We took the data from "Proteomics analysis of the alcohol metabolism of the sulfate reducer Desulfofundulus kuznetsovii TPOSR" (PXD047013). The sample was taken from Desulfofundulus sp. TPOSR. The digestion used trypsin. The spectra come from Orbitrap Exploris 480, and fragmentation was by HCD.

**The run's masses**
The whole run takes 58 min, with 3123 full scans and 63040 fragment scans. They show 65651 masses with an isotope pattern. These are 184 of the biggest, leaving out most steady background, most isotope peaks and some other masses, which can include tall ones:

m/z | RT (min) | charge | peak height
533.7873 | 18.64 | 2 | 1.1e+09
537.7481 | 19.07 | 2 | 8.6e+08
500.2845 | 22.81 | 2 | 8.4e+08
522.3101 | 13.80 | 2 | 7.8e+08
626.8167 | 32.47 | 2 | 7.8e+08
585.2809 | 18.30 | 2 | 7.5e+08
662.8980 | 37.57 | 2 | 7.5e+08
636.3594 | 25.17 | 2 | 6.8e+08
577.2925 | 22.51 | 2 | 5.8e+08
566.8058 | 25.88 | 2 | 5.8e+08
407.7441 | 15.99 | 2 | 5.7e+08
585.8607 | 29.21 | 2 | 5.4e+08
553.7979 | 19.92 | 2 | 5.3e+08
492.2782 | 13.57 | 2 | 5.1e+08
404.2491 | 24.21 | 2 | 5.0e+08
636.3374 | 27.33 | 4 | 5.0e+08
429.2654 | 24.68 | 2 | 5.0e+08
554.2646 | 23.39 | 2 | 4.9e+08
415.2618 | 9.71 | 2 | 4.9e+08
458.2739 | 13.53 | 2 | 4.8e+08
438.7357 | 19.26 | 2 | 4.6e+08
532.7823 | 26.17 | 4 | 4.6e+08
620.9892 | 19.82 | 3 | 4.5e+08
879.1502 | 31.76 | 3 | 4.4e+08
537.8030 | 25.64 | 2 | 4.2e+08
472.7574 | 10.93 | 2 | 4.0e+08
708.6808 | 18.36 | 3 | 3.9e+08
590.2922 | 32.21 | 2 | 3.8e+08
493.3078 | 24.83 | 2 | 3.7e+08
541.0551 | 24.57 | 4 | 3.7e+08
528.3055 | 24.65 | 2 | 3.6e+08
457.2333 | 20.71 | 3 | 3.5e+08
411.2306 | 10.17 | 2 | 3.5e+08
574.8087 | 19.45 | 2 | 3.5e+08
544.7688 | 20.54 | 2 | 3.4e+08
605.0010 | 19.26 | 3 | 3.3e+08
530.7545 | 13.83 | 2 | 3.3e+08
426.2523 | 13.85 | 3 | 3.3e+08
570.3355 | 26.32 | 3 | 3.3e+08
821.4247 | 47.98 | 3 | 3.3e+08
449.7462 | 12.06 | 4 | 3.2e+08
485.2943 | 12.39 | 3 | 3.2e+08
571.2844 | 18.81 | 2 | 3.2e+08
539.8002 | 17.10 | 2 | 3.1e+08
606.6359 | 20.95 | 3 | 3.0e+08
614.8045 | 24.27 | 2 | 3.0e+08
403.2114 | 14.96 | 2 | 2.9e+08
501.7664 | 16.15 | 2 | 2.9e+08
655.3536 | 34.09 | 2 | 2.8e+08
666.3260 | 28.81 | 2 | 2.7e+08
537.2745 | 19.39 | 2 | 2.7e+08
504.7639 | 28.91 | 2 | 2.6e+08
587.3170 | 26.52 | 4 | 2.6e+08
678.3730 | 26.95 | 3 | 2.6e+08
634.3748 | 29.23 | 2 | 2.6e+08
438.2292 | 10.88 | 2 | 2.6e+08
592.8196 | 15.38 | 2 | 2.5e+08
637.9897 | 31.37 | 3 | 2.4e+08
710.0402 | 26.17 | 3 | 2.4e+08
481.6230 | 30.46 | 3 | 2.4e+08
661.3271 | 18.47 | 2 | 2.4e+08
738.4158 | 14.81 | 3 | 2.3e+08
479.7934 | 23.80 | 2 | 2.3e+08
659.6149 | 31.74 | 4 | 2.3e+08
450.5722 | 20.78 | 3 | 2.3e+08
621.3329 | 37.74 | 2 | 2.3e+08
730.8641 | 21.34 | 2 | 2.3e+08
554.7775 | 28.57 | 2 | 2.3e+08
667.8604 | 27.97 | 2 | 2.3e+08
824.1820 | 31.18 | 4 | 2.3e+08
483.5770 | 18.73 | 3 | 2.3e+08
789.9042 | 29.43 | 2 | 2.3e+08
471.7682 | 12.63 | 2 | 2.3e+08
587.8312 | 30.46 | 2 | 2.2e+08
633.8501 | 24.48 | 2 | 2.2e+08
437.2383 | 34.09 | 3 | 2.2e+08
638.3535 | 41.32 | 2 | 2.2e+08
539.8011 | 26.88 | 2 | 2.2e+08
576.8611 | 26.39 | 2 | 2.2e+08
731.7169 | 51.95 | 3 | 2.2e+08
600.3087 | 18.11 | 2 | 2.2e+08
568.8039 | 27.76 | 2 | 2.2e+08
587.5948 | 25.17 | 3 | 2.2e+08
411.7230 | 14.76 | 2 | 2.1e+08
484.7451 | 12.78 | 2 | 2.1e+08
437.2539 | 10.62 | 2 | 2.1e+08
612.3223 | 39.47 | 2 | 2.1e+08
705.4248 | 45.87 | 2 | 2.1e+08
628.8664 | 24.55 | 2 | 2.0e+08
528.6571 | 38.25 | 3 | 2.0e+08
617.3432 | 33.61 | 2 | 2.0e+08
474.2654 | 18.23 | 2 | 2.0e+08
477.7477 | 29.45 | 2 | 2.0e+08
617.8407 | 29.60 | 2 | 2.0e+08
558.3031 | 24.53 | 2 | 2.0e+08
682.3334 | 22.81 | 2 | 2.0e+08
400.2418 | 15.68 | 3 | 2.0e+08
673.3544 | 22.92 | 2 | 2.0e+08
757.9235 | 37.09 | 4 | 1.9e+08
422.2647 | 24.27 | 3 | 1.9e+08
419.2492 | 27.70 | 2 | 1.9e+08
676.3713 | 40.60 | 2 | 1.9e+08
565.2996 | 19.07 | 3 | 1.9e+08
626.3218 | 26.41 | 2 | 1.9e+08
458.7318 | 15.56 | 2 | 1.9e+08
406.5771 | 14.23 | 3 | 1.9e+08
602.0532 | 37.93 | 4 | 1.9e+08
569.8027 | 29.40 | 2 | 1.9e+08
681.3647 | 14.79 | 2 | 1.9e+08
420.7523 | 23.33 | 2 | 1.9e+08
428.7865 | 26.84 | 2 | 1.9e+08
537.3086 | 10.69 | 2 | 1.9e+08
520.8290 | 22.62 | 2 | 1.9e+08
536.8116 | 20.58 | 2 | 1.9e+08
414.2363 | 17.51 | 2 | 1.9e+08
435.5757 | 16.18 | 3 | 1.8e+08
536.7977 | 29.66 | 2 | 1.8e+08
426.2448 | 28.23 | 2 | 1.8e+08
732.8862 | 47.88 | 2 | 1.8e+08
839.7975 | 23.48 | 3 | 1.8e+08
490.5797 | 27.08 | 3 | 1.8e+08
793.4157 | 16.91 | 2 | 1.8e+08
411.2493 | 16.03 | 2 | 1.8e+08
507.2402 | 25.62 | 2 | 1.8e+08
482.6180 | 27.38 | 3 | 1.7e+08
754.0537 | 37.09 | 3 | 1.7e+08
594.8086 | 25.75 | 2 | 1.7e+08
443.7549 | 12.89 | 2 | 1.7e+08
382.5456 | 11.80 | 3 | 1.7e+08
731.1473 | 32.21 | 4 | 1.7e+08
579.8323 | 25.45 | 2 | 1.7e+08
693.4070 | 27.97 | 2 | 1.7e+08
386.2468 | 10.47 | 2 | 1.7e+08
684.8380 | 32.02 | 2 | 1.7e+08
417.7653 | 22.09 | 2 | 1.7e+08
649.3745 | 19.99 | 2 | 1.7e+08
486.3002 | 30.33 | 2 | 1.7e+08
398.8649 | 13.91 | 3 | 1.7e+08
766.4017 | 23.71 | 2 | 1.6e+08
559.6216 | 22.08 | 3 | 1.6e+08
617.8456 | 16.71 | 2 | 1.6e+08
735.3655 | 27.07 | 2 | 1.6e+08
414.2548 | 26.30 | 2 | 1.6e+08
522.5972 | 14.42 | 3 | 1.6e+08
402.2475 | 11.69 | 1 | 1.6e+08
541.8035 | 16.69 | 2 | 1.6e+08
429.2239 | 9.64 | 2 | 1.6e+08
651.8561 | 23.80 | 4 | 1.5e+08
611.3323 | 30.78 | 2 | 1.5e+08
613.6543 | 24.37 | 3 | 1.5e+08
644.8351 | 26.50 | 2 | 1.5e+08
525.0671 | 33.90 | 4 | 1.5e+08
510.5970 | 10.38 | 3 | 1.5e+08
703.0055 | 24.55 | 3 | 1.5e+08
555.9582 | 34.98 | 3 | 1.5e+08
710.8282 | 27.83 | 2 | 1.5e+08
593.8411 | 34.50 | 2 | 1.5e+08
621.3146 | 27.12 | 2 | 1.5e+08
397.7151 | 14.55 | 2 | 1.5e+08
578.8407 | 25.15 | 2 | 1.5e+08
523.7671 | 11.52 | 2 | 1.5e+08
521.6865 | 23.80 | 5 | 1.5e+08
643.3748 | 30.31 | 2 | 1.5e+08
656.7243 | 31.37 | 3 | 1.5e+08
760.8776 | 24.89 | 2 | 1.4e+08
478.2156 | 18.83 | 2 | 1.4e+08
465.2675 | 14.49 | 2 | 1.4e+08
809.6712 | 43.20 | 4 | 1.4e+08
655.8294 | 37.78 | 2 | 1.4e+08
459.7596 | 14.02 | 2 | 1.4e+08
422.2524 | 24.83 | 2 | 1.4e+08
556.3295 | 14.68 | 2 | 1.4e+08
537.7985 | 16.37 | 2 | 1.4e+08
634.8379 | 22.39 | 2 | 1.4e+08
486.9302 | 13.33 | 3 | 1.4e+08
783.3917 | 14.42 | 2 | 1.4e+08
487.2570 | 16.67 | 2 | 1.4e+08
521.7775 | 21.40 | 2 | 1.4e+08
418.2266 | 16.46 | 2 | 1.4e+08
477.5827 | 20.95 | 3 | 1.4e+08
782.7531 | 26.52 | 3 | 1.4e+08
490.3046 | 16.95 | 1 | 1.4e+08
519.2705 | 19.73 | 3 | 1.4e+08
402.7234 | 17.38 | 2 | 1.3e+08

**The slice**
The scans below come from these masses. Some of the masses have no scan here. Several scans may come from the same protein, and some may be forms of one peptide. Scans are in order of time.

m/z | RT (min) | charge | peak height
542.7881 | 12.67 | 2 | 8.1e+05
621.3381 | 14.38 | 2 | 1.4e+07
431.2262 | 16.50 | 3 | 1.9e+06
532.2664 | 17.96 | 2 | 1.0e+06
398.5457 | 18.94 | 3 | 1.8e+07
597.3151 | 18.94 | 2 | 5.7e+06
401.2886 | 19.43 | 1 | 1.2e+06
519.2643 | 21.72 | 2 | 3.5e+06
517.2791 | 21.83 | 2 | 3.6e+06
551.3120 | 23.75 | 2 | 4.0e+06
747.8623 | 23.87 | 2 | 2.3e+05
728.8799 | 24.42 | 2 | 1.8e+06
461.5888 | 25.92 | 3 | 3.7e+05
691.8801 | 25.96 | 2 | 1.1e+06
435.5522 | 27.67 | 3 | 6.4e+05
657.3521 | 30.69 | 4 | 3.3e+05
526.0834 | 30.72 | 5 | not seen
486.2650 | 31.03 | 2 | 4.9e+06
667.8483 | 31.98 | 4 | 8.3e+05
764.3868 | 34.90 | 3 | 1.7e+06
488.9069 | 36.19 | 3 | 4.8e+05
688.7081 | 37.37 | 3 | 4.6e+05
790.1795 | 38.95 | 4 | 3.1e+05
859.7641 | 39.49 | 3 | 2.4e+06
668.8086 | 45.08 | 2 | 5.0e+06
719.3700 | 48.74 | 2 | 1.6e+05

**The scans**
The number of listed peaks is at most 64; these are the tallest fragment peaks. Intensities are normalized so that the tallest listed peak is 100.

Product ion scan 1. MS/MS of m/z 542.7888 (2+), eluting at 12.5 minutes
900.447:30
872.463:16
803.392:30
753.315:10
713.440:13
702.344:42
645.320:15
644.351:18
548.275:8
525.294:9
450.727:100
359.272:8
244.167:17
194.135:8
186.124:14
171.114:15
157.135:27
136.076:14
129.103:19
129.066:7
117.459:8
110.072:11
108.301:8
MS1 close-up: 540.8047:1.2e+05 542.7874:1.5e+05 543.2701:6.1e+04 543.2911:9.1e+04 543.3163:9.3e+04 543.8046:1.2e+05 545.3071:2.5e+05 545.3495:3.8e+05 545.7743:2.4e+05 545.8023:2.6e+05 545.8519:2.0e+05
Peak identities:
129.103  y(1)-H2O
157.135  a(2)
450.727  y(9) 2+
548.275  y(5)
645.320  y(6)
702.344  y(7)
803.392  y(8)
900.447  y(9)
Peptide matches: {"AIPTGPGNTEK": 0.99}
Protein: Phenylacetate-coenzyme A ligase (SAMN02745219_00225, A0A1M6APC6, Desulfofundulus thermosubterraneus)

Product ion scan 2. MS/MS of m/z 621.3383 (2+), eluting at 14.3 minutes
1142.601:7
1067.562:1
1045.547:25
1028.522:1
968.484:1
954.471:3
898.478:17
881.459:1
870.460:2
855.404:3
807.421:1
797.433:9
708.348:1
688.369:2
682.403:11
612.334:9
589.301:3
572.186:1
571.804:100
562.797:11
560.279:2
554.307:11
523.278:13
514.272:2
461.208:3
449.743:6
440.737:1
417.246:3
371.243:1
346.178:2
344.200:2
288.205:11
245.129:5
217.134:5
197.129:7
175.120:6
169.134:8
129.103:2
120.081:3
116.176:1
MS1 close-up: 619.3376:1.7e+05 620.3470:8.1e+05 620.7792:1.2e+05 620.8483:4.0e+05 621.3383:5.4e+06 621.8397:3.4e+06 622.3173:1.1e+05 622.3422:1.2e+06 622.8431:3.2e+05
Peak identities:
120.081  imm F
169.134  a(2)
175.120  y(1)
197.129  b(2)
217.134  internal PF-CO
245.129  internal PF
288.205  y(2)
344.200  b(3)
346.178  internal PFT
417.246  y(3)
440.737  y(7)-H2O 2+
449.743  y(7) 2+
461.208  internal PFTD
514.272  y(8)-H2O 2+
523.278  y(8) 2+
554.307  y(4)
560.279  b(5)
562.797  y(9)-H2O 2+
571.804  y(9) 2+
589.301  internal PFTDK
612.334  prec-H2O 2+
682.403  y(5)
688.369  b(6)
797.433  y(6)
807.421  b(7)-H2O
881.459  y(7)-NH3
898.478  y(7)
954.471  b(8)
1028.522  y(8)-NH3
1045.547  y(8)
1067.562  b(9)
1142.601  y(9)
Peptide matches: {"VPFTDKHELR": 0.99}
Protein: Phenylacetate-coenzyme A ligase (SAMN02745219_00225, A0A1M6APC6, Desulfofundulus thermosubterraneus)

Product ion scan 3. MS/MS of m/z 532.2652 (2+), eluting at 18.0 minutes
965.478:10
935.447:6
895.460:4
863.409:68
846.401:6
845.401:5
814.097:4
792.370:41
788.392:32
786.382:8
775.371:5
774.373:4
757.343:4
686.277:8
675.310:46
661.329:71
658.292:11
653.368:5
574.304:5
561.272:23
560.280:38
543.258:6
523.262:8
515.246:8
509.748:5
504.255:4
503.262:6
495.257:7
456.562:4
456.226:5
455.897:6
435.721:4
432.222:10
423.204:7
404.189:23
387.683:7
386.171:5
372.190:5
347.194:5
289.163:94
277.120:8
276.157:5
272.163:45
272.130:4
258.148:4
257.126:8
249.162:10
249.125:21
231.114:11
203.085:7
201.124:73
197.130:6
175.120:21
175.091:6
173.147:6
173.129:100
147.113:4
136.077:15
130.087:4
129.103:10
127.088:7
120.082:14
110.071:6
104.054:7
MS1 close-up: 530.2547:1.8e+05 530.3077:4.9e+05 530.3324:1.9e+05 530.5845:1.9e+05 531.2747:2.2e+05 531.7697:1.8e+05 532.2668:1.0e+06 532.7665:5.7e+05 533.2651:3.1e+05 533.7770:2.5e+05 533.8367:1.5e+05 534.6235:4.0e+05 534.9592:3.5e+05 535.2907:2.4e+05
Peak identities:
104.054  imm M
173.129  a(2)
175.091  internal AM-CO
175.120  y(1)
201.124  b(2)
203.085  internal AM
258.148  internal TGV
272.163  b(3)
289.163  y(2)
386.171  internal GVN(deam)N
387.683  y(7)-H2O 2+
404.189  y(3)
423.204  y(8)-H2O 2+
503.262  y(4)
504.255  b(5)
523.262  prec-H2O 2+
543.258  b(6)-H2O
560.280  y(5)
561.272  b(6)
661.329  y(6)
775.371  b(8)
792.370  y(7)
845.401  y(8)-H2O
863.409  y(8)
Peptide matches: {"SLAMTGVN(deam)NR": 0.98}
Protein: Phenylacetate-coenzyme A ligase (SAMN02745219_00225, A0A1M6APC6, Desulfofundulus thermosubterraneus)

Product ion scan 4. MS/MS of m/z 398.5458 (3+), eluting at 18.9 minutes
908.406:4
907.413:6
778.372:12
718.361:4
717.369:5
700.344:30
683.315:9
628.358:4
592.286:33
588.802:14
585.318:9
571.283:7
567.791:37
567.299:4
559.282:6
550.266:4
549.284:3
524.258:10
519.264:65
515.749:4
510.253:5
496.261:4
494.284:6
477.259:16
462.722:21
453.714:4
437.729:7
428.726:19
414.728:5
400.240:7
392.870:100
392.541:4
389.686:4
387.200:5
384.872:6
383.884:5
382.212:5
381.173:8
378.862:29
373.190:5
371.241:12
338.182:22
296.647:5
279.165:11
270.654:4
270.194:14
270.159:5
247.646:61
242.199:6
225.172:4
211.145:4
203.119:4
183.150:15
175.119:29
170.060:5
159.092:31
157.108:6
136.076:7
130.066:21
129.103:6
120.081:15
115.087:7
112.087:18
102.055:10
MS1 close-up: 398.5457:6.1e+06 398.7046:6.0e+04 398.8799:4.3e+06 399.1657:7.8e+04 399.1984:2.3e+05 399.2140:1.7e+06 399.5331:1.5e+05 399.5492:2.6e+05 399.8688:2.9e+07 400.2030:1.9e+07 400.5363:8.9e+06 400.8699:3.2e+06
Peak identities:
102.055  imm E
112.087  imm R-NH3
136.076  imm Y
157.108  y(1)-H2O
159.092  imm W
175.119  y(1)
242.199  a(2)
247.646  y(3) 2+
270.194  b(2)
296.647  y(4)-NH3 2+
338.182  y(2)
371.241  a(3)
382.212  b(3)-NH3
389.686  y(5)-NH3 2+
392.541  prec-H2O 3+
392.870  prec-NH3 3+
428.726  b(6) 2+
453.714  y(6)-H2O 2+
462.722  y(6) 2+
477.259  y(3)-NH3
494.284  y(3)
510.253  b(7) 2+
519.264  y(7) 2+
585.318  b(4)
592.286  y(4)-NH3
683.315  b(5)-NH3
700.344  b(5)
778.372  y(5)-NH3
907.413  y(6)-NH3
Peptide matches: {"RIEWDRYR": 0.99}
Protein: Glutamine synthetase (SAMN02745219_02635, A0A1M6JKN4, Desulfofundulus thermosubterraneus)

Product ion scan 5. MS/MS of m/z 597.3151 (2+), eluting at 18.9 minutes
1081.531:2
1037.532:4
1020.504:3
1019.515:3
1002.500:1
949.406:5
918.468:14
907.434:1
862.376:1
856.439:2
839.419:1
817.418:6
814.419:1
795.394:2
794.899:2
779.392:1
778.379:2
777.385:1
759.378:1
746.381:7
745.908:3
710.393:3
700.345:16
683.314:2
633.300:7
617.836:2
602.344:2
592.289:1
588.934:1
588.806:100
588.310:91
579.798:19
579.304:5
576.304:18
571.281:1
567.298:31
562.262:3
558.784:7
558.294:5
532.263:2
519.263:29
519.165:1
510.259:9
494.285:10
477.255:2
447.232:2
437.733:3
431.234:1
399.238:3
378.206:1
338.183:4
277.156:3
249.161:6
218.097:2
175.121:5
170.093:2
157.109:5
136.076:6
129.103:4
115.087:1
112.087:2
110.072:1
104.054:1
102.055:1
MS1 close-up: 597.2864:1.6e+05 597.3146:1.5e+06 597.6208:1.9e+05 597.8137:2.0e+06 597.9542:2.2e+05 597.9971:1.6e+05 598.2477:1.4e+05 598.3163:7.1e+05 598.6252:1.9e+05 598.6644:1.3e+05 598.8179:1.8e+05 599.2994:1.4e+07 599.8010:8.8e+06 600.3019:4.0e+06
The same neutral mass as scan 4, at another charge and at about the same time. Shared peaks include scan 4's b(5), b(7) 2+, y(1), y(2), y(3) and y(7) 2+.
Peak identities:
102.055  imm E
112.087  imm R-NH3
136.076  imm Y
157.109  y(1)-H2O
175.121  y(1)
338.183  y(2)
399.238  b(3)
477.255  y(3)-NH3
494.285  y(3)
510.259  b(7) 2+
519.263  y(7) 2+
567.298  b(4)-H2O
588.310  prec-H2O 2+
588.806  prec-NH3 2+
592.289  y(4)-NH3
683.314  b(5)-NH3
700.345  b(5)
777.385  y(5)-H2O
778.379  y(5)-NH3
795.394  y(5)
839.419  b(6)-NH3
856.439  b(6)
1019.515  b(7)
1020.504  y(7)-NH3
1037.532  y(7)
Peptide matches: {"RIEWDRYR": 0.98}
Protein: Glutamine synthetase (SAMN02745219_02635, A0A1M6JKN4, Desulfofundulus thermosubterraneus)

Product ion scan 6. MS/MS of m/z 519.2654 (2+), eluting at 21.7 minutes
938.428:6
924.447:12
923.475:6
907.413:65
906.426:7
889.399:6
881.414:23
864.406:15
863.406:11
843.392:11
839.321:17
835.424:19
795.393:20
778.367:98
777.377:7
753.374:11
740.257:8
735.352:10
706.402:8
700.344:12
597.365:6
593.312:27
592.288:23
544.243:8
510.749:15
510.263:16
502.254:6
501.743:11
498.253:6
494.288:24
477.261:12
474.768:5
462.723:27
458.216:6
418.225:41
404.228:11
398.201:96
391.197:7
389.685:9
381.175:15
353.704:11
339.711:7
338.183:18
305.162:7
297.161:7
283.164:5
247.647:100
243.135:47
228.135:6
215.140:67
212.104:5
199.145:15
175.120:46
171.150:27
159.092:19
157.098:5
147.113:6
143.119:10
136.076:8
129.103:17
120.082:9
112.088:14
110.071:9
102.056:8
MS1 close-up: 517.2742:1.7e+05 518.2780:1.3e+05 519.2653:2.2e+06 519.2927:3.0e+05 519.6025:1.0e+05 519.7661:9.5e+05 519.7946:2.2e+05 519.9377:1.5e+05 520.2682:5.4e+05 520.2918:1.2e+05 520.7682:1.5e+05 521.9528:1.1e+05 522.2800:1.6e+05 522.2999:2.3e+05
Compared with scan 4, the neutral mass is about 156.10 Da lighter. The peaks in common include scan 4's y(1), y(2), y(3) and y(6) 2+. Shifted by that mass: that scan's b(5) to 544.243 (b(4) here).
Peak identities:
102.056  imm E
112.088  imm R-NH3
136.076  imm Y
159.092  imm W
175.120  y(1)
215.140  a(2)
243.135  b(2)
305.162  y(4) 2+
338.183  y(2)
389.685  y(5)-NH3 2+
398.201  y(5) 2+
458.216  internal WDR
462.723  y(6) 2+
477.261  y(3)-NH3
494.288  y(3)
510.263  prec-H2O 2+
510.749  prec-NH3 2+
544.243  b(4)
592.288  y(4)-NH3
700.344  b(5)
777.377  y(5)-H2O
778.367  y(5)-NH3
795.393  y(5)
863.406  b(6)
906.426  y(6)-H2O
907.413  y(6)-NH3
924.447  y(6)
Peptide matches: {"IEWDRYR": 0.99}
Protein: Glutamine synthetase (SAMN02745219_02635, A0A1M6JKN4, Desulfofundulus thermosubterraneus)

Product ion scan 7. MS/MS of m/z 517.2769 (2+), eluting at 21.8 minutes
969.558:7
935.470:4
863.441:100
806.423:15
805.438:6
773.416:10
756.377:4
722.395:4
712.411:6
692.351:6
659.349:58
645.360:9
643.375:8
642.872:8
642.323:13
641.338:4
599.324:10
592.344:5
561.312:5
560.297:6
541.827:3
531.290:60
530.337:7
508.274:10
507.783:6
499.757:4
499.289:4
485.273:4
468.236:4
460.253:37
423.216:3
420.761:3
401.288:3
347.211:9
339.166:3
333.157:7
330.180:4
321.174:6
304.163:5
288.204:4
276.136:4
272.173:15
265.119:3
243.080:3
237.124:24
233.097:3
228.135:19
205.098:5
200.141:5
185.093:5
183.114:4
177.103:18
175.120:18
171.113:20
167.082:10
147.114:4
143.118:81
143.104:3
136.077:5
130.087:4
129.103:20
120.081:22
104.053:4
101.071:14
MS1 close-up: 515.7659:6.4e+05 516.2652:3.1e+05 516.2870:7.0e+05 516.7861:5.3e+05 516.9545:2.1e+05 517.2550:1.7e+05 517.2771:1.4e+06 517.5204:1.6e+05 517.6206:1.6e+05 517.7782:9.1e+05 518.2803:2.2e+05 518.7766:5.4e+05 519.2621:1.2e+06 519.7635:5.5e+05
Peak identities:
101.071  imm Q
120.081  imm F
143.118  a(2)
171.113  b(2)
175.120  y(1)
177.103  internal GF-CO
200.141  a(3)
205.098  internal GF
228.135  b(3)
276.136  internal FQ
304.163  y(2)
321.174  y(6)-H2O 2+
330.180  y(6) 2+
333.157  internal GFQ
423.216  y(8)-H2O 2+
460.253  y(4)
508.274  prec-H2O 2+
531.290  y(5)
641.338  y(6)-H2O
642.323  y(6)-NH3
659.349  y(6)
806.423  y(7)
863.441  y(8)
Peptide matches: {"GIGFQAGVER": 0.99}
Protein: Phenylacetate-coenzyme A ligase (SAMN02745219_00225, A0A1M6APC6, Desulfofundulus thermosubterraneus)

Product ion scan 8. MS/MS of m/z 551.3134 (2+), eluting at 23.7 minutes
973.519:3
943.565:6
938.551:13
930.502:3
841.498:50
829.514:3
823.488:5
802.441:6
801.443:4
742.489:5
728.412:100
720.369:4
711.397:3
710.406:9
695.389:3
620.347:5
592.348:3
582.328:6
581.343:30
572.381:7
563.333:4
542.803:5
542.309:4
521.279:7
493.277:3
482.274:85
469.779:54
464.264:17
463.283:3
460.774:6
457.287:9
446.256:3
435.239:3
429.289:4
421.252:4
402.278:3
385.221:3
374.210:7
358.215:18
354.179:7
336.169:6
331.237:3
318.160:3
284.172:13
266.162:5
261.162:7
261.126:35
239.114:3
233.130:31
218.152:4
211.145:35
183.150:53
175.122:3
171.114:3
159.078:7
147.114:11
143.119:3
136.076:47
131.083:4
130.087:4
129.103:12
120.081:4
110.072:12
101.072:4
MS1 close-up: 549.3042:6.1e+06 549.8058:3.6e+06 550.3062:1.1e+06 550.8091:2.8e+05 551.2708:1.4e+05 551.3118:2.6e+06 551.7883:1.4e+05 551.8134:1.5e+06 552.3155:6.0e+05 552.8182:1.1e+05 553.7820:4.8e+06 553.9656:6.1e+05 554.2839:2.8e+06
Peak identities:
110.072  imm H
120.081  imm F
129.103  y(1)-H2O
130.087  y(1)-NH3
136.076  imm Y
147.114  y(1)
183.150  internal PI-CO
211.145  internal PI
233.130  a(2)
239.114  internal TH
261.126  b(2)
261.162  internal IF
266.162  y(2)-H2O
284.172  y(2)
318.160  internal PTH-H2O
336.169  internal PTH
358.215  internal PIF
374.210  b(3)
385.221  y(3)
421.252  y(7) 2+
435.239  internal VPTH
460.774  y(8)-H2O 2+
464.264  y(4)-H2O
469.779  y(8) 2+
482.274  y(4)
521.279  b(4)
542.309  prec-H2O 2+
542.803  prec-NH3 2+
563.333  y(5)-H2O
581.343  y(5)
592.348  a(5)
620.347  b(5)
710.406  y(6)-H2O
728.412  y(6)
823.488  y(7)-H2O
841.498  y(7)
938.551  y(8)
Peptide matches: {"YPIFVPTHK": 0.99}
Protein: Uroporphyrinogen decarboxylase (GFC01_10595, A0A6N7IS02, Desulfofundulus thermobenzoicus)

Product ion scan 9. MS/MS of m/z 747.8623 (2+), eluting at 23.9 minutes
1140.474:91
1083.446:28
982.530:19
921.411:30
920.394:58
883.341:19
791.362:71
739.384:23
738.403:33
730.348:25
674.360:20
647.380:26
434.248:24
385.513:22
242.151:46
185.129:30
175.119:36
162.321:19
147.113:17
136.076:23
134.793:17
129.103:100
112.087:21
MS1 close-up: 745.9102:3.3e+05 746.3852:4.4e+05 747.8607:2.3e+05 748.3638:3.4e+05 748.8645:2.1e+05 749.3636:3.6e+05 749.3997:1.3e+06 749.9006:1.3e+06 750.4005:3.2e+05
Peak identities:
112.087  imm R-NH3
136.076  imm Y
175.119  y(1)
185.129  b(2)
242.151  b(3)
791.362  y(7)
920.394  y(8)
1083.446  y(9)
1140.474  y(10)
Peptide matches: {"IAGLGYEGSEDVER": 0.99}
Protein: Replicative DNA helicase (SAMN02745219_00818, A0A1M6D4N8, Desulfofundulus thermosubterraneus)

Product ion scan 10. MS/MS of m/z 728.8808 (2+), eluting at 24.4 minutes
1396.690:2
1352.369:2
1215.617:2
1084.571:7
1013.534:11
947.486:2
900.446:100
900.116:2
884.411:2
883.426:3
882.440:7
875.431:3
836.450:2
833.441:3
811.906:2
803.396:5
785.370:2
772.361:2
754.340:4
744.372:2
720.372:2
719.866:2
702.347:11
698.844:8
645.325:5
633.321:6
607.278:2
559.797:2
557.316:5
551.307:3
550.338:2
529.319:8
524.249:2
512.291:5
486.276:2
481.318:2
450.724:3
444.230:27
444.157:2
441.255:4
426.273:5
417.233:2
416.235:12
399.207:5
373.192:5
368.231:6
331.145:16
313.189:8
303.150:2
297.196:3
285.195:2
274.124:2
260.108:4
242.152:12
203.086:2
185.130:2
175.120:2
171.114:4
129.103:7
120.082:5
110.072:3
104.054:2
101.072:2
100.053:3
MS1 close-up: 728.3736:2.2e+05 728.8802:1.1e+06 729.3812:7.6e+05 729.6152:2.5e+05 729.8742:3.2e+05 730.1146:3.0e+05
Compared with scan 1, this peptide measures about 372.18 Da heavier. Recurring here: scan 1's y(6), y(7), y(8), y(9) and y(9) 2+.
Peak identities:
104.054  imm M
129.103  y(1)-H2O
171.114  b(2)
185.130  internal AI
203.086  internal AM
242.152  b(3)
260.108  internal GAM
274.124  internal AMA
331.145  internal GAMA
373.192  b(4)
416.235  a(5)
444.230  b(5)
450.724  y(9) 2+
524.249  internal PTGPGN
529.319  a(6)
557.316  b(6)
645.325  y(6)
702.347  y(7)
720.372  prec-NH3 2+
803.396  y(8)
882.440  y(9)-H2O
883.426  y(9)-NH3
900.446  y(9)
1013.534  y(10)
1084.571  y(11)
1215.617  y(12)
Peptide matches: {"LGAMAIPTGPGNTEK": 0.99}
Protein: Phenylacetate-coenzyme A ligase (SAMN02745219_00225, A0A1M6APC6, Desulfofundulus thermosubterraneus)

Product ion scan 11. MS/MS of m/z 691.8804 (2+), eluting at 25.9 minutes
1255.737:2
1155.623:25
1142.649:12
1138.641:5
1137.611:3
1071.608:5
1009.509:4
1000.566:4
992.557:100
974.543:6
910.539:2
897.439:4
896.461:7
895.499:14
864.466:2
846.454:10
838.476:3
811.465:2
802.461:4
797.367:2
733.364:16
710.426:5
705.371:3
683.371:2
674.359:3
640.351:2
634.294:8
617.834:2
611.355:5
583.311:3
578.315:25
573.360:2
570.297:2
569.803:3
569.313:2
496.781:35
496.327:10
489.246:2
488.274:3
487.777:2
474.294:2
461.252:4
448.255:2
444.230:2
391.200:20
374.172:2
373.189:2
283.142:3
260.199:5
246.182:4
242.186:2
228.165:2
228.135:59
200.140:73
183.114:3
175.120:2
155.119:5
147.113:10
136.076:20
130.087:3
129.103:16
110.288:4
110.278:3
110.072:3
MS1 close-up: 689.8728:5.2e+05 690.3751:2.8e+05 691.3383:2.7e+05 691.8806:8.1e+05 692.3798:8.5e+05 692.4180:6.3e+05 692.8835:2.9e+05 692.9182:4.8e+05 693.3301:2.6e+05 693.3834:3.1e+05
Peak identities:
110.072  imm H
129.103  y(1)-H2O
130.087  y(1)-NH3
136.076  imm Y
147.113  y(1)
200.140  a(2)
228.135  b(2)
242.186  y(2)-H2O
260.199  y(2)
283.142  internal PGQ
373.189  b(3)-H2O
374.172  b(3)-NH3
391.200  b(3)
448.255  y(8) 2+
487.777  y(9)-H2O 2+
488.274  y(9)-NH3 2+
496.327  y(4)
496.781  y(9) 2+
569.313  y(10)-H2O 2+
569.803  y(10)-NH3 2+
578.315  y(10) 2+
611.355  y(5)
634.294  internal PGQVDH
683.371  prec-NH3 2+
710.426  y(6)
838.476  y(7)
895.499  y(8)
974.543  y(9)-H2O
992.557  y(9)
1137.611  y(10)-H2O
1155.623  y(10)
Peptide matches: {"NIYPGQVDHVLK": 0.99}
Protein: Phenylacetate-coenzyme A ligase (SAMN02745219_00225, A0A1M6APC6, Desulfofundulus thermosubterraneus)

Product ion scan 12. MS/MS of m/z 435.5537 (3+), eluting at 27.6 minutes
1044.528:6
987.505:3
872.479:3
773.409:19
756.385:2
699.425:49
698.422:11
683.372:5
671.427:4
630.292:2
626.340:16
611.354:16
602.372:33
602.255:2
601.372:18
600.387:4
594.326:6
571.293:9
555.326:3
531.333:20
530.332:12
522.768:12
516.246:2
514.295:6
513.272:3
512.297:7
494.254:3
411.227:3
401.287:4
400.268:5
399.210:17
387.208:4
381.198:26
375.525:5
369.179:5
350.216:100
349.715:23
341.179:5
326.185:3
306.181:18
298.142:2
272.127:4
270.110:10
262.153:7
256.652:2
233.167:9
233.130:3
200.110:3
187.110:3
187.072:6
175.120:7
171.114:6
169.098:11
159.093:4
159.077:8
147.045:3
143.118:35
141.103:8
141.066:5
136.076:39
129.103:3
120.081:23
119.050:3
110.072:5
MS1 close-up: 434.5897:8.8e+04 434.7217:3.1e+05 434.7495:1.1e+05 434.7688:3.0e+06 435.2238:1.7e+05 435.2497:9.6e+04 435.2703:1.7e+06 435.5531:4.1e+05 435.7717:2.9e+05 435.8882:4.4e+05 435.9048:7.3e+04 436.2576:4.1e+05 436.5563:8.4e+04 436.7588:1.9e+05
Peak identities: nothing assigned
Peptide matches: no confident match

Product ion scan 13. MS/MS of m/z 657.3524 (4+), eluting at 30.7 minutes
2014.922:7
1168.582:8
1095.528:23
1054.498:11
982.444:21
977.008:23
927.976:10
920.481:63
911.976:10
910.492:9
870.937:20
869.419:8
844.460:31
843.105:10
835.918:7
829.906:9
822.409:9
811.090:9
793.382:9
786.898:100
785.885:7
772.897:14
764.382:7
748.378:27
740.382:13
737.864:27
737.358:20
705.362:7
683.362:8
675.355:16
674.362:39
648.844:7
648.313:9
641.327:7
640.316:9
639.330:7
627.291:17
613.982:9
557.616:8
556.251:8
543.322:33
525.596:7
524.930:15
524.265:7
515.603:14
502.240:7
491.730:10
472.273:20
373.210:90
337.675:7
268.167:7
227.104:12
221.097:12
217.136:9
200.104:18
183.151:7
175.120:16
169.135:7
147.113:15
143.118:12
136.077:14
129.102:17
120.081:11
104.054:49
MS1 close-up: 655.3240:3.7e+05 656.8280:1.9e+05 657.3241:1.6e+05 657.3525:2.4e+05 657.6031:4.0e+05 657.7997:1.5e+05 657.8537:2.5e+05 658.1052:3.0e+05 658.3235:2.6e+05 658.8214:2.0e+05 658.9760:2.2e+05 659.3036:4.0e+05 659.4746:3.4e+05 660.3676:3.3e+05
Peak identities:
104.054  imm M
120.081  imm F
129.102  y(1)-H2O
136.077  imm Y
147.113  y(1)
169.135  a(2)
227.104  internal PE
268.167  internal PLG
337.675  y(6) 2+
373.210  y(3)
472.273  y(4)
524.930  b(13) 3+
543.322  y(5)
613.982  b(16) 3+
674.362  y(6)
705.362  b(12) 2+
786.898  b(13) 2+
843.105  y(22) 3+
844.460  y(8)
911.976  b(16)-NH3 2+
920.481  b(16) 2+
977.008  b(17) 2+
Peptide matches: {"VPFTDKHELRDAYPLGLMAVPEK": 0.90}
Protein: Phenylacetate-coenzyme A ligase (SAMN02745219_00225, A0A1M6APC6, Desulfofundulus thermosubterraneus)

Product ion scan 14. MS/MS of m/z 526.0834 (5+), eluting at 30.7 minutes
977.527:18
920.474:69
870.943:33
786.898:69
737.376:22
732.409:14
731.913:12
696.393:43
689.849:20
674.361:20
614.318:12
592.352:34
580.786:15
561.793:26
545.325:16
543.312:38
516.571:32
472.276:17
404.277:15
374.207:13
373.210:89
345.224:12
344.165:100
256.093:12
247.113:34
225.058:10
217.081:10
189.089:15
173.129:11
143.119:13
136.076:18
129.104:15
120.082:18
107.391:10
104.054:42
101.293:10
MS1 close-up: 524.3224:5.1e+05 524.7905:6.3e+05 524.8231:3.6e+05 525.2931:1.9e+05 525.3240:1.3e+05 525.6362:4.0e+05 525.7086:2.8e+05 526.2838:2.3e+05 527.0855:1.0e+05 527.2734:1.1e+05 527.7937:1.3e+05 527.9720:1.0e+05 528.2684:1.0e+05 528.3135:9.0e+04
Same neutral mass as scan 13, in a different charge state and at about the same time. The peaks in common include that scan's b(13) 2+, b(16) 2+, y(3), y(4), y(5) and y(6).
Peak identities:
104.054  imm M
120.082  imm F
129.104  y(1)-H2O
136.076  imm Y
373.210  y(3)
374.207  internal YPL
472.276  y(4)
543.312  y(5)
674.361  y(6)
786.898  b(13) 2+
920.474  b(16) 2+
Peptide matches: {"VPFTDKHELRDAYPLGLMAVPEK": 0.90}
Protein: Phenylacetate-coenzyme A ligase (SAMN02745219_00225, A0A1M6APC6, Desulfofundulus thermosubterraneus)

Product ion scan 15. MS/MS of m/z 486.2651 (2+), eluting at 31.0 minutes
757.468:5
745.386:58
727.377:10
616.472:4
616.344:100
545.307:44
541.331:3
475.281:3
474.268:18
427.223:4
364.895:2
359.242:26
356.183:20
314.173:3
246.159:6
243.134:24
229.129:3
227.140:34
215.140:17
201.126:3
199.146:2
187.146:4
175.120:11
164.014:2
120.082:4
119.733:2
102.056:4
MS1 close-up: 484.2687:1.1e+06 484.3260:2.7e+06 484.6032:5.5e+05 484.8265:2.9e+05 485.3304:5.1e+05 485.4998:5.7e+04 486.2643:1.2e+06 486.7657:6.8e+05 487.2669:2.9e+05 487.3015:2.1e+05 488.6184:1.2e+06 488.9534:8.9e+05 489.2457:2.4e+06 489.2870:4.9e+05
Peak identities:
102.056  imm E
175.120  y(1)
199.146  a(2)
215.140  internal LE-CO
227.140  b(2)
229.129  y(2)-NH3
243.134  internal LE
246.159  y(2)
314.173  internal LEA
356.183  b(3)
359.242  y(3)
427.223  b(4)
474.268  y(4)
545.307  y(5)
616.344  y(6)
727.377  y(7)-H2O
745.386  y(7)
Peptide matches: {"(ac)-ALEAADLAR": 0.99}
Protein: Phenylacetate-coenzyme A ligase (SAMN02745219_00225, A0A1M6APC6, Desulfofundulus thermosubterraneus)

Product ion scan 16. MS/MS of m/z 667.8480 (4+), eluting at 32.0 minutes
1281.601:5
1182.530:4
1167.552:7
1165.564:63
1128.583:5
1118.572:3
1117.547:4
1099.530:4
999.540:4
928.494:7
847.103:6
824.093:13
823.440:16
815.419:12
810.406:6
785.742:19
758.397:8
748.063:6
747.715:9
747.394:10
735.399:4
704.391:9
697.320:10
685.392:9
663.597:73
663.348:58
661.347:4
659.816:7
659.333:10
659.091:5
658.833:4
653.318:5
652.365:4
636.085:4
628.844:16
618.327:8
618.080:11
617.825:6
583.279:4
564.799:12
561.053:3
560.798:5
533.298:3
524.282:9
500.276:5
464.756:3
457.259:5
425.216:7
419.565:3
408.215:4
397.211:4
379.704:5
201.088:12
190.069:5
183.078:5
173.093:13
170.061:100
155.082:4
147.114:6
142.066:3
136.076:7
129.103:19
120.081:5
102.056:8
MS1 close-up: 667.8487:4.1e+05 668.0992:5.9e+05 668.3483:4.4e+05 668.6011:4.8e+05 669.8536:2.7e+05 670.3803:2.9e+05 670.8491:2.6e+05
Peak identities:
102.056  a(1)
136.076  imm Y
155.082  internal GP
173.093  a(2)
183.078  b(2)-H2O
201.088  b(2)
379.704  y(6) 2+
408.215  y(7) 2+
419.565  y(11) 3+
425.216  y(3)
457.259  y(12) 3+
464.756  y(8) 2+
500.276  y(9) 2+
524.282  y(4)
533.298  y(14) 3+
564.799  y(10) 2+
617.825  y(21) 4+
618.080  y(21) 4+ isotope
618.327  y(21) 4+ 2nd isotope
628.844  y(11) 2+
653.318  b(6)-H2O
661.347  y(5)
663.348  prec-H2O 4+
663.597  prec-NH3 4+
685.392  y(12) 2+
704.391  y(18) 3+
747.394  y(19) 3+
758.397  y(6)
785.742  y(20) 3+
815.419  y(7)
823.440  y(21) 3+
847.103  y(22) 3+
928.494  y(8)
999.540  y(9)
1128.583  y(10)
1182.530  b(10)-H2O
1281.601  b(11)-H2O
Peptide matches: {"EALDELERDEVIKEALGPHVYSR": 0.99}
Protein: Glutamine synthetase (SAMN02745219_02635, A0A1M6JKN4, Desulfofundulus thermosubterraneus)

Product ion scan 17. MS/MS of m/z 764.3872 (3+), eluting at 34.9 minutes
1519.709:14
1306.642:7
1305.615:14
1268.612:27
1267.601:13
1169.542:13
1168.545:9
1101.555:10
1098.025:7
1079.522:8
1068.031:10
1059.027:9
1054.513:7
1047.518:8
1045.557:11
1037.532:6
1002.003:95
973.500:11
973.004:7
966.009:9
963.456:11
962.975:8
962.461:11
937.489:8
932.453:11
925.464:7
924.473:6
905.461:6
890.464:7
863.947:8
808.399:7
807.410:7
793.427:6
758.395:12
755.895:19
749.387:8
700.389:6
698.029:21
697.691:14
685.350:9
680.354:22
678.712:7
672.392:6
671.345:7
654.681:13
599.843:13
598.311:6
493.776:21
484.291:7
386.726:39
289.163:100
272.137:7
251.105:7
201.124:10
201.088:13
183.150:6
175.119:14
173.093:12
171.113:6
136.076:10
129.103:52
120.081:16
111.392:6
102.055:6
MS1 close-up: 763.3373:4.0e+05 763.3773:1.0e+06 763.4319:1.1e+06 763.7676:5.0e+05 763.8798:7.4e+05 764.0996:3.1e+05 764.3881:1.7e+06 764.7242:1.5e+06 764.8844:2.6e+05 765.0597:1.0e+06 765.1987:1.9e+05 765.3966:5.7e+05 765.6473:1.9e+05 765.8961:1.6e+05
Peak identities:
102.055  imm E
120.081  imm F
173.093  a(2)
175.119  y(1)
201.088  b(2)
272.137  y(2)-NH3
289.163  y(2)
386.726  y(6) 2+
484.291  internal DVLR
493.776  y(8) 2+
598.311  y(10)-NH3 2+
654.681  y(16) 3+
671.345  y(11)-H2O 2+
680.354  y(11) 2+
697.691  y(17) 3+
698.029  y(17) 3+ isotope
758.395  prec-H2O 3+
807.410  y(13)-NH3 2+
863.947  y(14)-NH3 2+
932.453  b(8)
937.489  y(15)-NH3 2+
973.004  y(16)-NH3 2+
973.500  y(16)-NH3 2+ isotope
1002.003  b(17) 2+
1037.532  y(17)-NH3 2+
1059.027  b(18) 2+
1079.522  b(9)
1101.555  y(18)-H2O 2+
1305.615  b(11)
1519.709  b(13)
Peptide matches: {"AEEAFIRDFPEVDVLRDNR": 0.90}
Protein: Uroporphyrinogen decarboxylase (GFC01_10595, A0A6N7IS02, Desulfofundulus thermobenzoicus)

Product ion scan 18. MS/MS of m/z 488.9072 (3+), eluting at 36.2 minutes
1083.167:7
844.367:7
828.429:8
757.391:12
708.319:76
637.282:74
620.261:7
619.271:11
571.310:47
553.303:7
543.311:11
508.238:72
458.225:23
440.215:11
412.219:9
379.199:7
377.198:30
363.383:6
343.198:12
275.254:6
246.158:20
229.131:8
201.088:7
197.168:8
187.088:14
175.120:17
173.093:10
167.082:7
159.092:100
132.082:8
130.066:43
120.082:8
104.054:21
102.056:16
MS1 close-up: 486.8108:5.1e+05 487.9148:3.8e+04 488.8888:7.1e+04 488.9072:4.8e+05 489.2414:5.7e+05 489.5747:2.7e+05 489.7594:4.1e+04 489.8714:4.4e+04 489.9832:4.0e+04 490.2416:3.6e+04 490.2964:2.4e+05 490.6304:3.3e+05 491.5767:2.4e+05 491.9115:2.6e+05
Peak identities:
102.056  imm E
104.054  imm M
159.092  imm W
173.093  internal AE-CO
175.120  y(1)
201.088  internal AE
229.131  y(2)-NH3
246.158  y(2)
343.198  b(3)
377.198  y(3)
379.199  b(6) 2+
440.215  b(4)-H2O
458.225  b(4)
508.238  y(4)
553.303  b(5)-H2O
571.310  b(5)
619.271  y(5)-H2O
620.261  y(5)-NH3
637.282  y(5)
708.319  y(6)
757.391  b(6)
828.429  b(7)
Peptide matches: {"KDVDIWAEMMAR": 0.99}
Protein: Phenylacetate-coenzyme A ligase (SAMN02745219_00225, A0A1M6APC6, Desulfofundulus thermosubterraneus)

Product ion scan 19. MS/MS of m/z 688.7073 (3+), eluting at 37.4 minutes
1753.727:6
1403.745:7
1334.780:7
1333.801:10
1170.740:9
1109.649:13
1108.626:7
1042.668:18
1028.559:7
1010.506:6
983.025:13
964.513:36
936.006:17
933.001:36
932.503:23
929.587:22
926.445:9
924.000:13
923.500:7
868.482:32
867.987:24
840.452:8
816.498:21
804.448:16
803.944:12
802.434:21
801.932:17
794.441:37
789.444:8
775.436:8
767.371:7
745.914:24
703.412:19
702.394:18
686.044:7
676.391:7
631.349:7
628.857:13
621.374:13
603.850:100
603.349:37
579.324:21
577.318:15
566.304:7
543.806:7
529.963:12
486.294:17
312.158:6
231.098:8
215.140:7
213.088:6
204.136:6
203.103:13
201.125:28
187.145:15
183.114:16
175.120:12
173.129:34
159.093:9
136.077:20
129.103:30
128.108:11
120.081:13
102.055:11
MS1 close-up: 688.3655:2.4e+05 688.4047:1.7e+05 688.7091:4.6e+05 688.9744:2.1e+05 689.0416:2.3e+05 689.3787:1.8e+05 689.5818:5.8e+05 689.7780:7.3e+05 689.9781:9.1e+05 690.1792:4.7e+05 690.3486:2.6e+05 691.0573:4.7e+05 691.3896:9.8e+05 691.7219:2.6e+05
Peak identities:
102.055  imm E
129.103  y(1)-H2O
136.077  imm Y
173.129  a(2)
183.114  b(2)-H2O
201.125  b(2)
204.136  y(2)
312.158  b(3)-H2O
703.412  y(6)
775.436  y(13) 2+
803.944  y(14) 2+
804.448  y(14) 2+ isotope
816.498  y(7)
867.987  y(16) 2+
868.482  y(16) 2+ isotope
923.500  y(17)-H2O 2+
924.000  y(17)-NH3 2+
929.587  y(8)
932.503  y(17) 2+
933.001  y(17) 2+ isotope
983.025  y(18) 2+
1042.668  y(9)
1170.740  y(10)
1333.801  y(11)
Peptide matches: {"VTEGAGSEYQIILTRIEGK": 0.99}
Protein: Phenylacetate-coenzyme A ligase (SAMN02745219_00225, A0A1M6APC6, Desulfofundulus thermosubterraneus)

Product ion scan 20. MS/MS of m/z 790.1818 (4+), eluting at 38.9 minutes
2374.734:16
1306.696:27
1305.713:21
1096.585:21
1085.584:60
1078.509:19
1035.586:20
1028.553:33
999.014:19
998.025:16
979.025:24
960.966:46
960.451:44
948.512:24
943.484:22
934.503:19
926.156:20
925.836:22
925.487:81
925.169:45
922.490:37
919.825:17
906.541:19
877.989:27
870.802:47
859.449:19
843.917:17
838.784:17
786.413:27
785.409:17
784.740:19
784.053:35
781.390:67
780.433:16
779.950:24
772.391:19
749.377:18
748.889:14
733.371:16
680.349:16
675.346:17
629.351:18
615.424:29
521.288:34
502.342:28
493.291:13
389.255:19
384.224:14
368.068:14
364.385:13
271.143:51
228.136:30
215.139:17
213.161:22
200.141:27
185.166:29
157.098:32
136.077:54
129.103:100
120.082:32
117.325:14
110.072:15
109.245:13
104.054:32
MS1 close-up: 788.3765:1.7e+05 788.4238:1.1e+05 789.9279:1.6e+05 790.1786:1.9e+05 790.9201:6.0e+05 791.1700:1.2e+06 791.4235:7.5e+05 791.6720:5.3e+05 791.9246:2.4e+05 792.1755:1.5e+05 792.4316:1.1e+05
Peak identities:
110.072  imm H
129.103  a(2)
136.077  imm Y
157.098  b(2)
271.143  b(3)
384.224  b(4)
389.255  y(3)
502.342  y(4)
615.424  y(5)
785.409  prec-H2O 4+
870.802  y(24) 3+
906.541  y(7)
925.169  y(25) 3+
925.487  b(17) 2+
1035.586  y(8)
1305.713  y(24) 2+
Peptide matches: {"GVNIYPGQVDHVLKVTEGAGSEYQIILTR via the M+1 peak": 0.90}
Protein: Phenylacetate-coenzyme A ligase (SAMN02745219_00225, A0A1M6APC6, Desulfofundulus thermosubterraneus)

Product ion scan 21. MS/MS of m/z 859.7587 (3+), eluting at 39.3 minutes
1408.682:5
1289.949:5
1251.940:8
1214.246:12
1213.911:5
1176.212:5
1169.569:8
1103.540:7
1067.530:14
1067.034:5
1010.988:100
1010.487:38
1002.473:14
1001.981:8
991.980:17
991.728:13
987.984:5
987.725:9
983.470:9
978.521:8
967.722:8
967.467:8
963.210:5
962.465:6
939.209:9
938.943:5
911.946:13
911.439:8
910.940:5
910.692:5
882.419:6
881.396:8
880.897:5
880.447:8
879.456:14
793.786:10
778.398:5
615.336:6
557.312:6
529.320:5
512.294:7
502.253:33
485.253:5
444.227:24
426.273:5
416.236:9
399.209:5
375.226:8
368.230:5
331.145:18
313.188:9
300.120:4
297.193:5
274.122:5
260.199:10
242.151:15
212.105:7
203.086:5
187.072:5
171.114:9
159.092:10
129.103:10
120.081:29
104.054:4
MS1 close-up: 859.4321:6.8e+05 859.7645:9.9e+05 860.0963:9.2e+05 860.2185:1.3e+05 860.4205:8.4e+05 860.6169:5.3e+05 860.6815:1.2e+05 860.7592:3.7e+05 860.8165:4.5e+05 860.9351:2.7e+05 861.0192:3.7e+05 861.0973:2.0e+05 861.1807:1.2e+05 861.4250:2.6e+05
Compared with scan 10, the neutral mass is about 1120.51 Da heavier. Recurring here: that scan's b(2), b(3), b(5) and b(6). Moved by the same mass, divided by the ion's charge: scan 10's y(9) 2+ to 1010.988 (y(18) 2+ here).
Peak identities:
104.054  imm M
129.103  y(1)-H2O
171.114  b(2)
212.105  internal GPG
242.151  b(3)
260.199  y(2)
274.122  internal AMA
331.145  internal GAMA
375.226  y(3)
416.236  a(5)
444.227  b(5)
529.320  a(6)
557.312  b(6)
911.946  y(16) 2+
962.465  y(17) 2+
1001.981  y(18)-H2O 2+
1002.473  y(18)-NH3 2+
1010.487  y(8)
1010.988  y(18) 2+
1067.530  y(19) 2+
Peptide matches: {"LGAMAIPTGPGN(deam)TEKQMEMMIDLK": 0.55, "LGAMAIPTGPGNTEKQ(deam)MEMMIDLK": 0.25, "another sequence or form": 0.20}
The doubt is over which residue is modified.
Protein: Phenylacetate-coenzyme A ligase (SAMN02745219_00225, A0A1M6APC6, Desulfofundulus thermosubterraneus), if the peptide is right

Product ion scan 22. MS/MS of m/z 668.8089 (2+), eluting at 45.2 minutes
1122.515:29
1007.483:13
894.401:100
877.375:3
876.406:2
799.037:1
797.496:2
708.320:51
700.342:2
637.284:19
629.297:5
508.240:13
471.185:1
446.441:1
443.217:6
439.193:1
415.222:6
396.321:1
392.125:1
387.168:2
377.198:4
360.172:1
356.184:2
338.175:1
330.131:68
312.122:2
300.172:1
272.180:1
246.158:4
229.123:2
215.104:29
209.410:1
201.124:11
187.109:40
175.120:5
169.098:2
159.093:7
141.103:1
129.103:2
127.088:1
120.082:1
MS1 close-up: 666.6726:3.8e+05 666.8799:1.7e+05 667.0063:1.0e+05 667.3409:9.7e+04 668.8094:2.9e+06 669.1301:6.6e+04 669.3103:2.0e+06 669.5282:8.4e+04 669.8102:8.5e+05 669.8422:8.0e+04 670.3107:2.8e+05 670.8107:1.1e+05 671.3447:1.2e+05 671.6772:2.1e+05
Compared with scan 18, this peptide measures about 128.10 Da lighter. The peaks in common include that scan's y(1), y(2), y(3), y(4), y(5) and y(6). Moved by the same mass: scan 18's b(3) to 215.104 (b(2) here), b(4) to 330.131 (b(3) here), b(5) to 443.217 (b(4) here), b(6) to 629.297 (b(5) here).
Peak identities:
159.093  imm W
175.120  y(1)
187.109  a(2)
215.104  b(2)
246.158  y(2)
272.180  internal IW-CO
300.172  internal IW
312.122  b(3)-H2O
330.131  b(3)
360.172  y(3)-NH3
377.198  y(3)
387.168  internal WAE
415.222  a(4)
439.193  y(7)-NH3 2+
443.217  b(4)
508.240  y(4)
629.297  b(5)
637.284  y(5)
708.320  y(6)
877.375  y(7)-NH3
894.401  y(7)
1007.483  y(8)
1122.515  y(9)
Peptide matches: {"DVDIWAEMMAR": 0.99}
Protein: Phenylacetate-coenzyme A ligase (SAMN02745219_00225, A0A1M6APC6, Desulfofundulus thermosubterraneus)

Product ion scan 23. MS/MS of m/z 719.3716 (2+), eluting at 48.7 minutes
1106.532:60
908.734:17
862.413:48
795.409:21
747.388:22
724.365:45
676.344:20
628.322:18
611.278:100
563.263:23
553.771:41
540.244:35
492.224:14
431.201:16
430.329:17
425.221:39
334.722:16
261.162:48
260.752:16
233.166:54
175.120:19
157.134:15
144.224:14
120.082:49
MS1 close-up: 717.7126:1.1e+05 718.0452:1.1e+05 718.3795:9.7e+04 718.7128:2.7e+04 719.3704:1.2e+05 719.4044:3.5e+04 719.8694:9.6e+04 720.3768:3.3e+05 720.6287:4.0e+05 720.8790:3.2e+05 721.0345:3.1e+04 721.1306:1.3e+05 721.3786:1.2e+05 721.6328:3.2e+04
Peak identities:
120.082  imm F
175.120  y(1)
233.166  a(2)
261.162  b(2)
492.224  y(4)
553.771  y(10) 2+
563.263  y(5)
676.344  y(6)
747.388  y(7)
862.413  y(8)
1106.532  y(10)
Peptide matches: {"FLAPFDALADAMR": 0.90}
Protein: Uroporphyrinogen decarboxylase (GFC01_10595, A0A6N7IS02, Desulfofundulus thermobenzoicus)

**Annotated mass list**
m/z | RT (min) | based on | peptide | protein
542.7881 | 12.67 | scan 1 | AIPTGPGNTEK | Phenylacetate-coenzyme A ligase (A0A1M6APC6)
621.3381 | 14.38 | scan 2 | VPFTDKHELR | Phenylacetate-coenzyme A ligase (A0A1M6APC6)
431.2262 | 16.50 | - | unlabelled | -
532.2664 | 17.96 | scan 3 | SLAMTGVN(deam)NR | Phenylacetate-coenzyme A ligase (A0A1M6APC6)
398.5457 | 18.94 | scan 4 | RIEWDRYR | Glutamine synthetase (A0A1M6JKN4)
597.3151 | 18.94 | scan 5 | RIEWDRYR | Glutamine synthetase (A0A1M6JKN4)
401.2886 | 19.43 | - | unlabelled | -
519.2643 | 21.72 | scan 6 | IEWDRYR | Glutamine synthetase (A0A1M6JKN4)
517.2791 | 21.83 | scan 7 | GIGFQAGVER | Phenylacetate-coenzyme A ligase (A0A1M6APC6)
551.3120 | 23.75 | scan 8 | YPIFVPTHK | Uroporphyrinogen decarboxylase (A0A6N7IS02)
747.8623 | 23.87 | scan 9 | IAGLGYEGSEDVER | Replicative DNA helicase (A0A1M6D4N8)
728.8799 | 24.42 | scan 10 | LGAMAIPTGPGNTEK | Phenylacetate-coenzyme A ligase (A0A1M6APC6)
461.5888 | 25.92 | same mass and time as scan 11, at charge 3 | NIYPGQVDHVLK | Phenylacetate-coenzyme A ligase (A0A1M6APC6)
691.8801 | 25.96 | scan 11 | NIYPGQVDHVLK | Phenylacetate-coenzyme A ligase (A0A1M6APC6)
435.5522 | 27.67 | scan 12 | unlabelled | -
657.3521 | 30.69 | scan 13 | VPFTDKHELRDAYPLGLMAVPEK | Phenylacetate-coenzyme A ligase (A0A1M6APC6)
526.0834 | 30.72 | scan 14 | VPFTDKHELRDAYPLGLMAVPEK | Phenylacetate-coenzyme A ligase (A0A1M6APC6)
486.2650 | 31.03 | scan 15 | (ac)-ALEAADLAR | Phenylacetate-coenzyme A ligase (A0A1M6APC6)
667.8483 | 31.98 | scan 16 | EALDELERDEVIKEALGPHVYSR | Glutamine synthetase (A0A1M6JKN4)
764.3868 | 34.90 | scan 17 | AEEAFIRDFPEVDVLRDNR | Uroporphyrinogen decarboxylase (A0A6N7IS02)
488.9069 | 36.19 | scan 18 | KDVDIWAEMMAR | Phenylacetate-coenzyme A ligase (A0A1M6APC6)
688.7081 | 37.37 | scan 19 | VTEGAGSEYQIILTRIEGK | Phenylacetate-coenzyme A ligase (A0A1M6APC6)
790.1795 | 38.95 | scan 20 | GVNIYPGQVDHVLKVTEGAGSEYQIILTR via the M+1 peak | Phenylacetate-coenzyme A ligase (A0A1M6APC6)
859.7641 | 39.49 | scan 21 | LGAMAIPTGPGN(deam)TEKQMEMMIDLK (uncertain) | Phenylacetate-coenzyme A ligase (A0A1M6APC6), if the peptide is right
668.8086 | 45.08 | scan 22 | DVDIWAEMMAR | Phenylacetate-coenzyme A ligase (A0A1M6APC6)
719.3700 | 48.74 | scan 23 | FLAPFDALADAMR | Uroporphyrinogen decarboxylase (A0A6N7IS02)

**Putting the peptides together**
- Scans 1, 2, 3, 7, 10, 11, 13, 14, 15, 18, 19, 20 and 22: 12 peptides of Phenylacetate-coenzyme A ligase (SAMN02745219_00225, A0A1M6APC6, Desulfofundulus thermosubterraneus). These scans cover residues 2-10, 63-85, 108-129, 144-168 and 336-368 of its 428 residues. Scan 21 may belong here too.
- Scans 4, 5, 6 and 16: 3 peptides of Glutamine synthetase (SAMN02745219_02635, A0A1M6JKN4, Desulfofundulus thermosubterraneus). These scans cover residues 393-415 and 421-428 of its 443 residues.
- Scans 8, 17 and 23: 3 peptides of Uroporphyrinogen decarboxylase (GFC01_10595, A0A6N7IS02, Desulfofundulus thermobenzoicus). These scans cover residues 59-77, 187-199 and 240-248 of its 454 residues.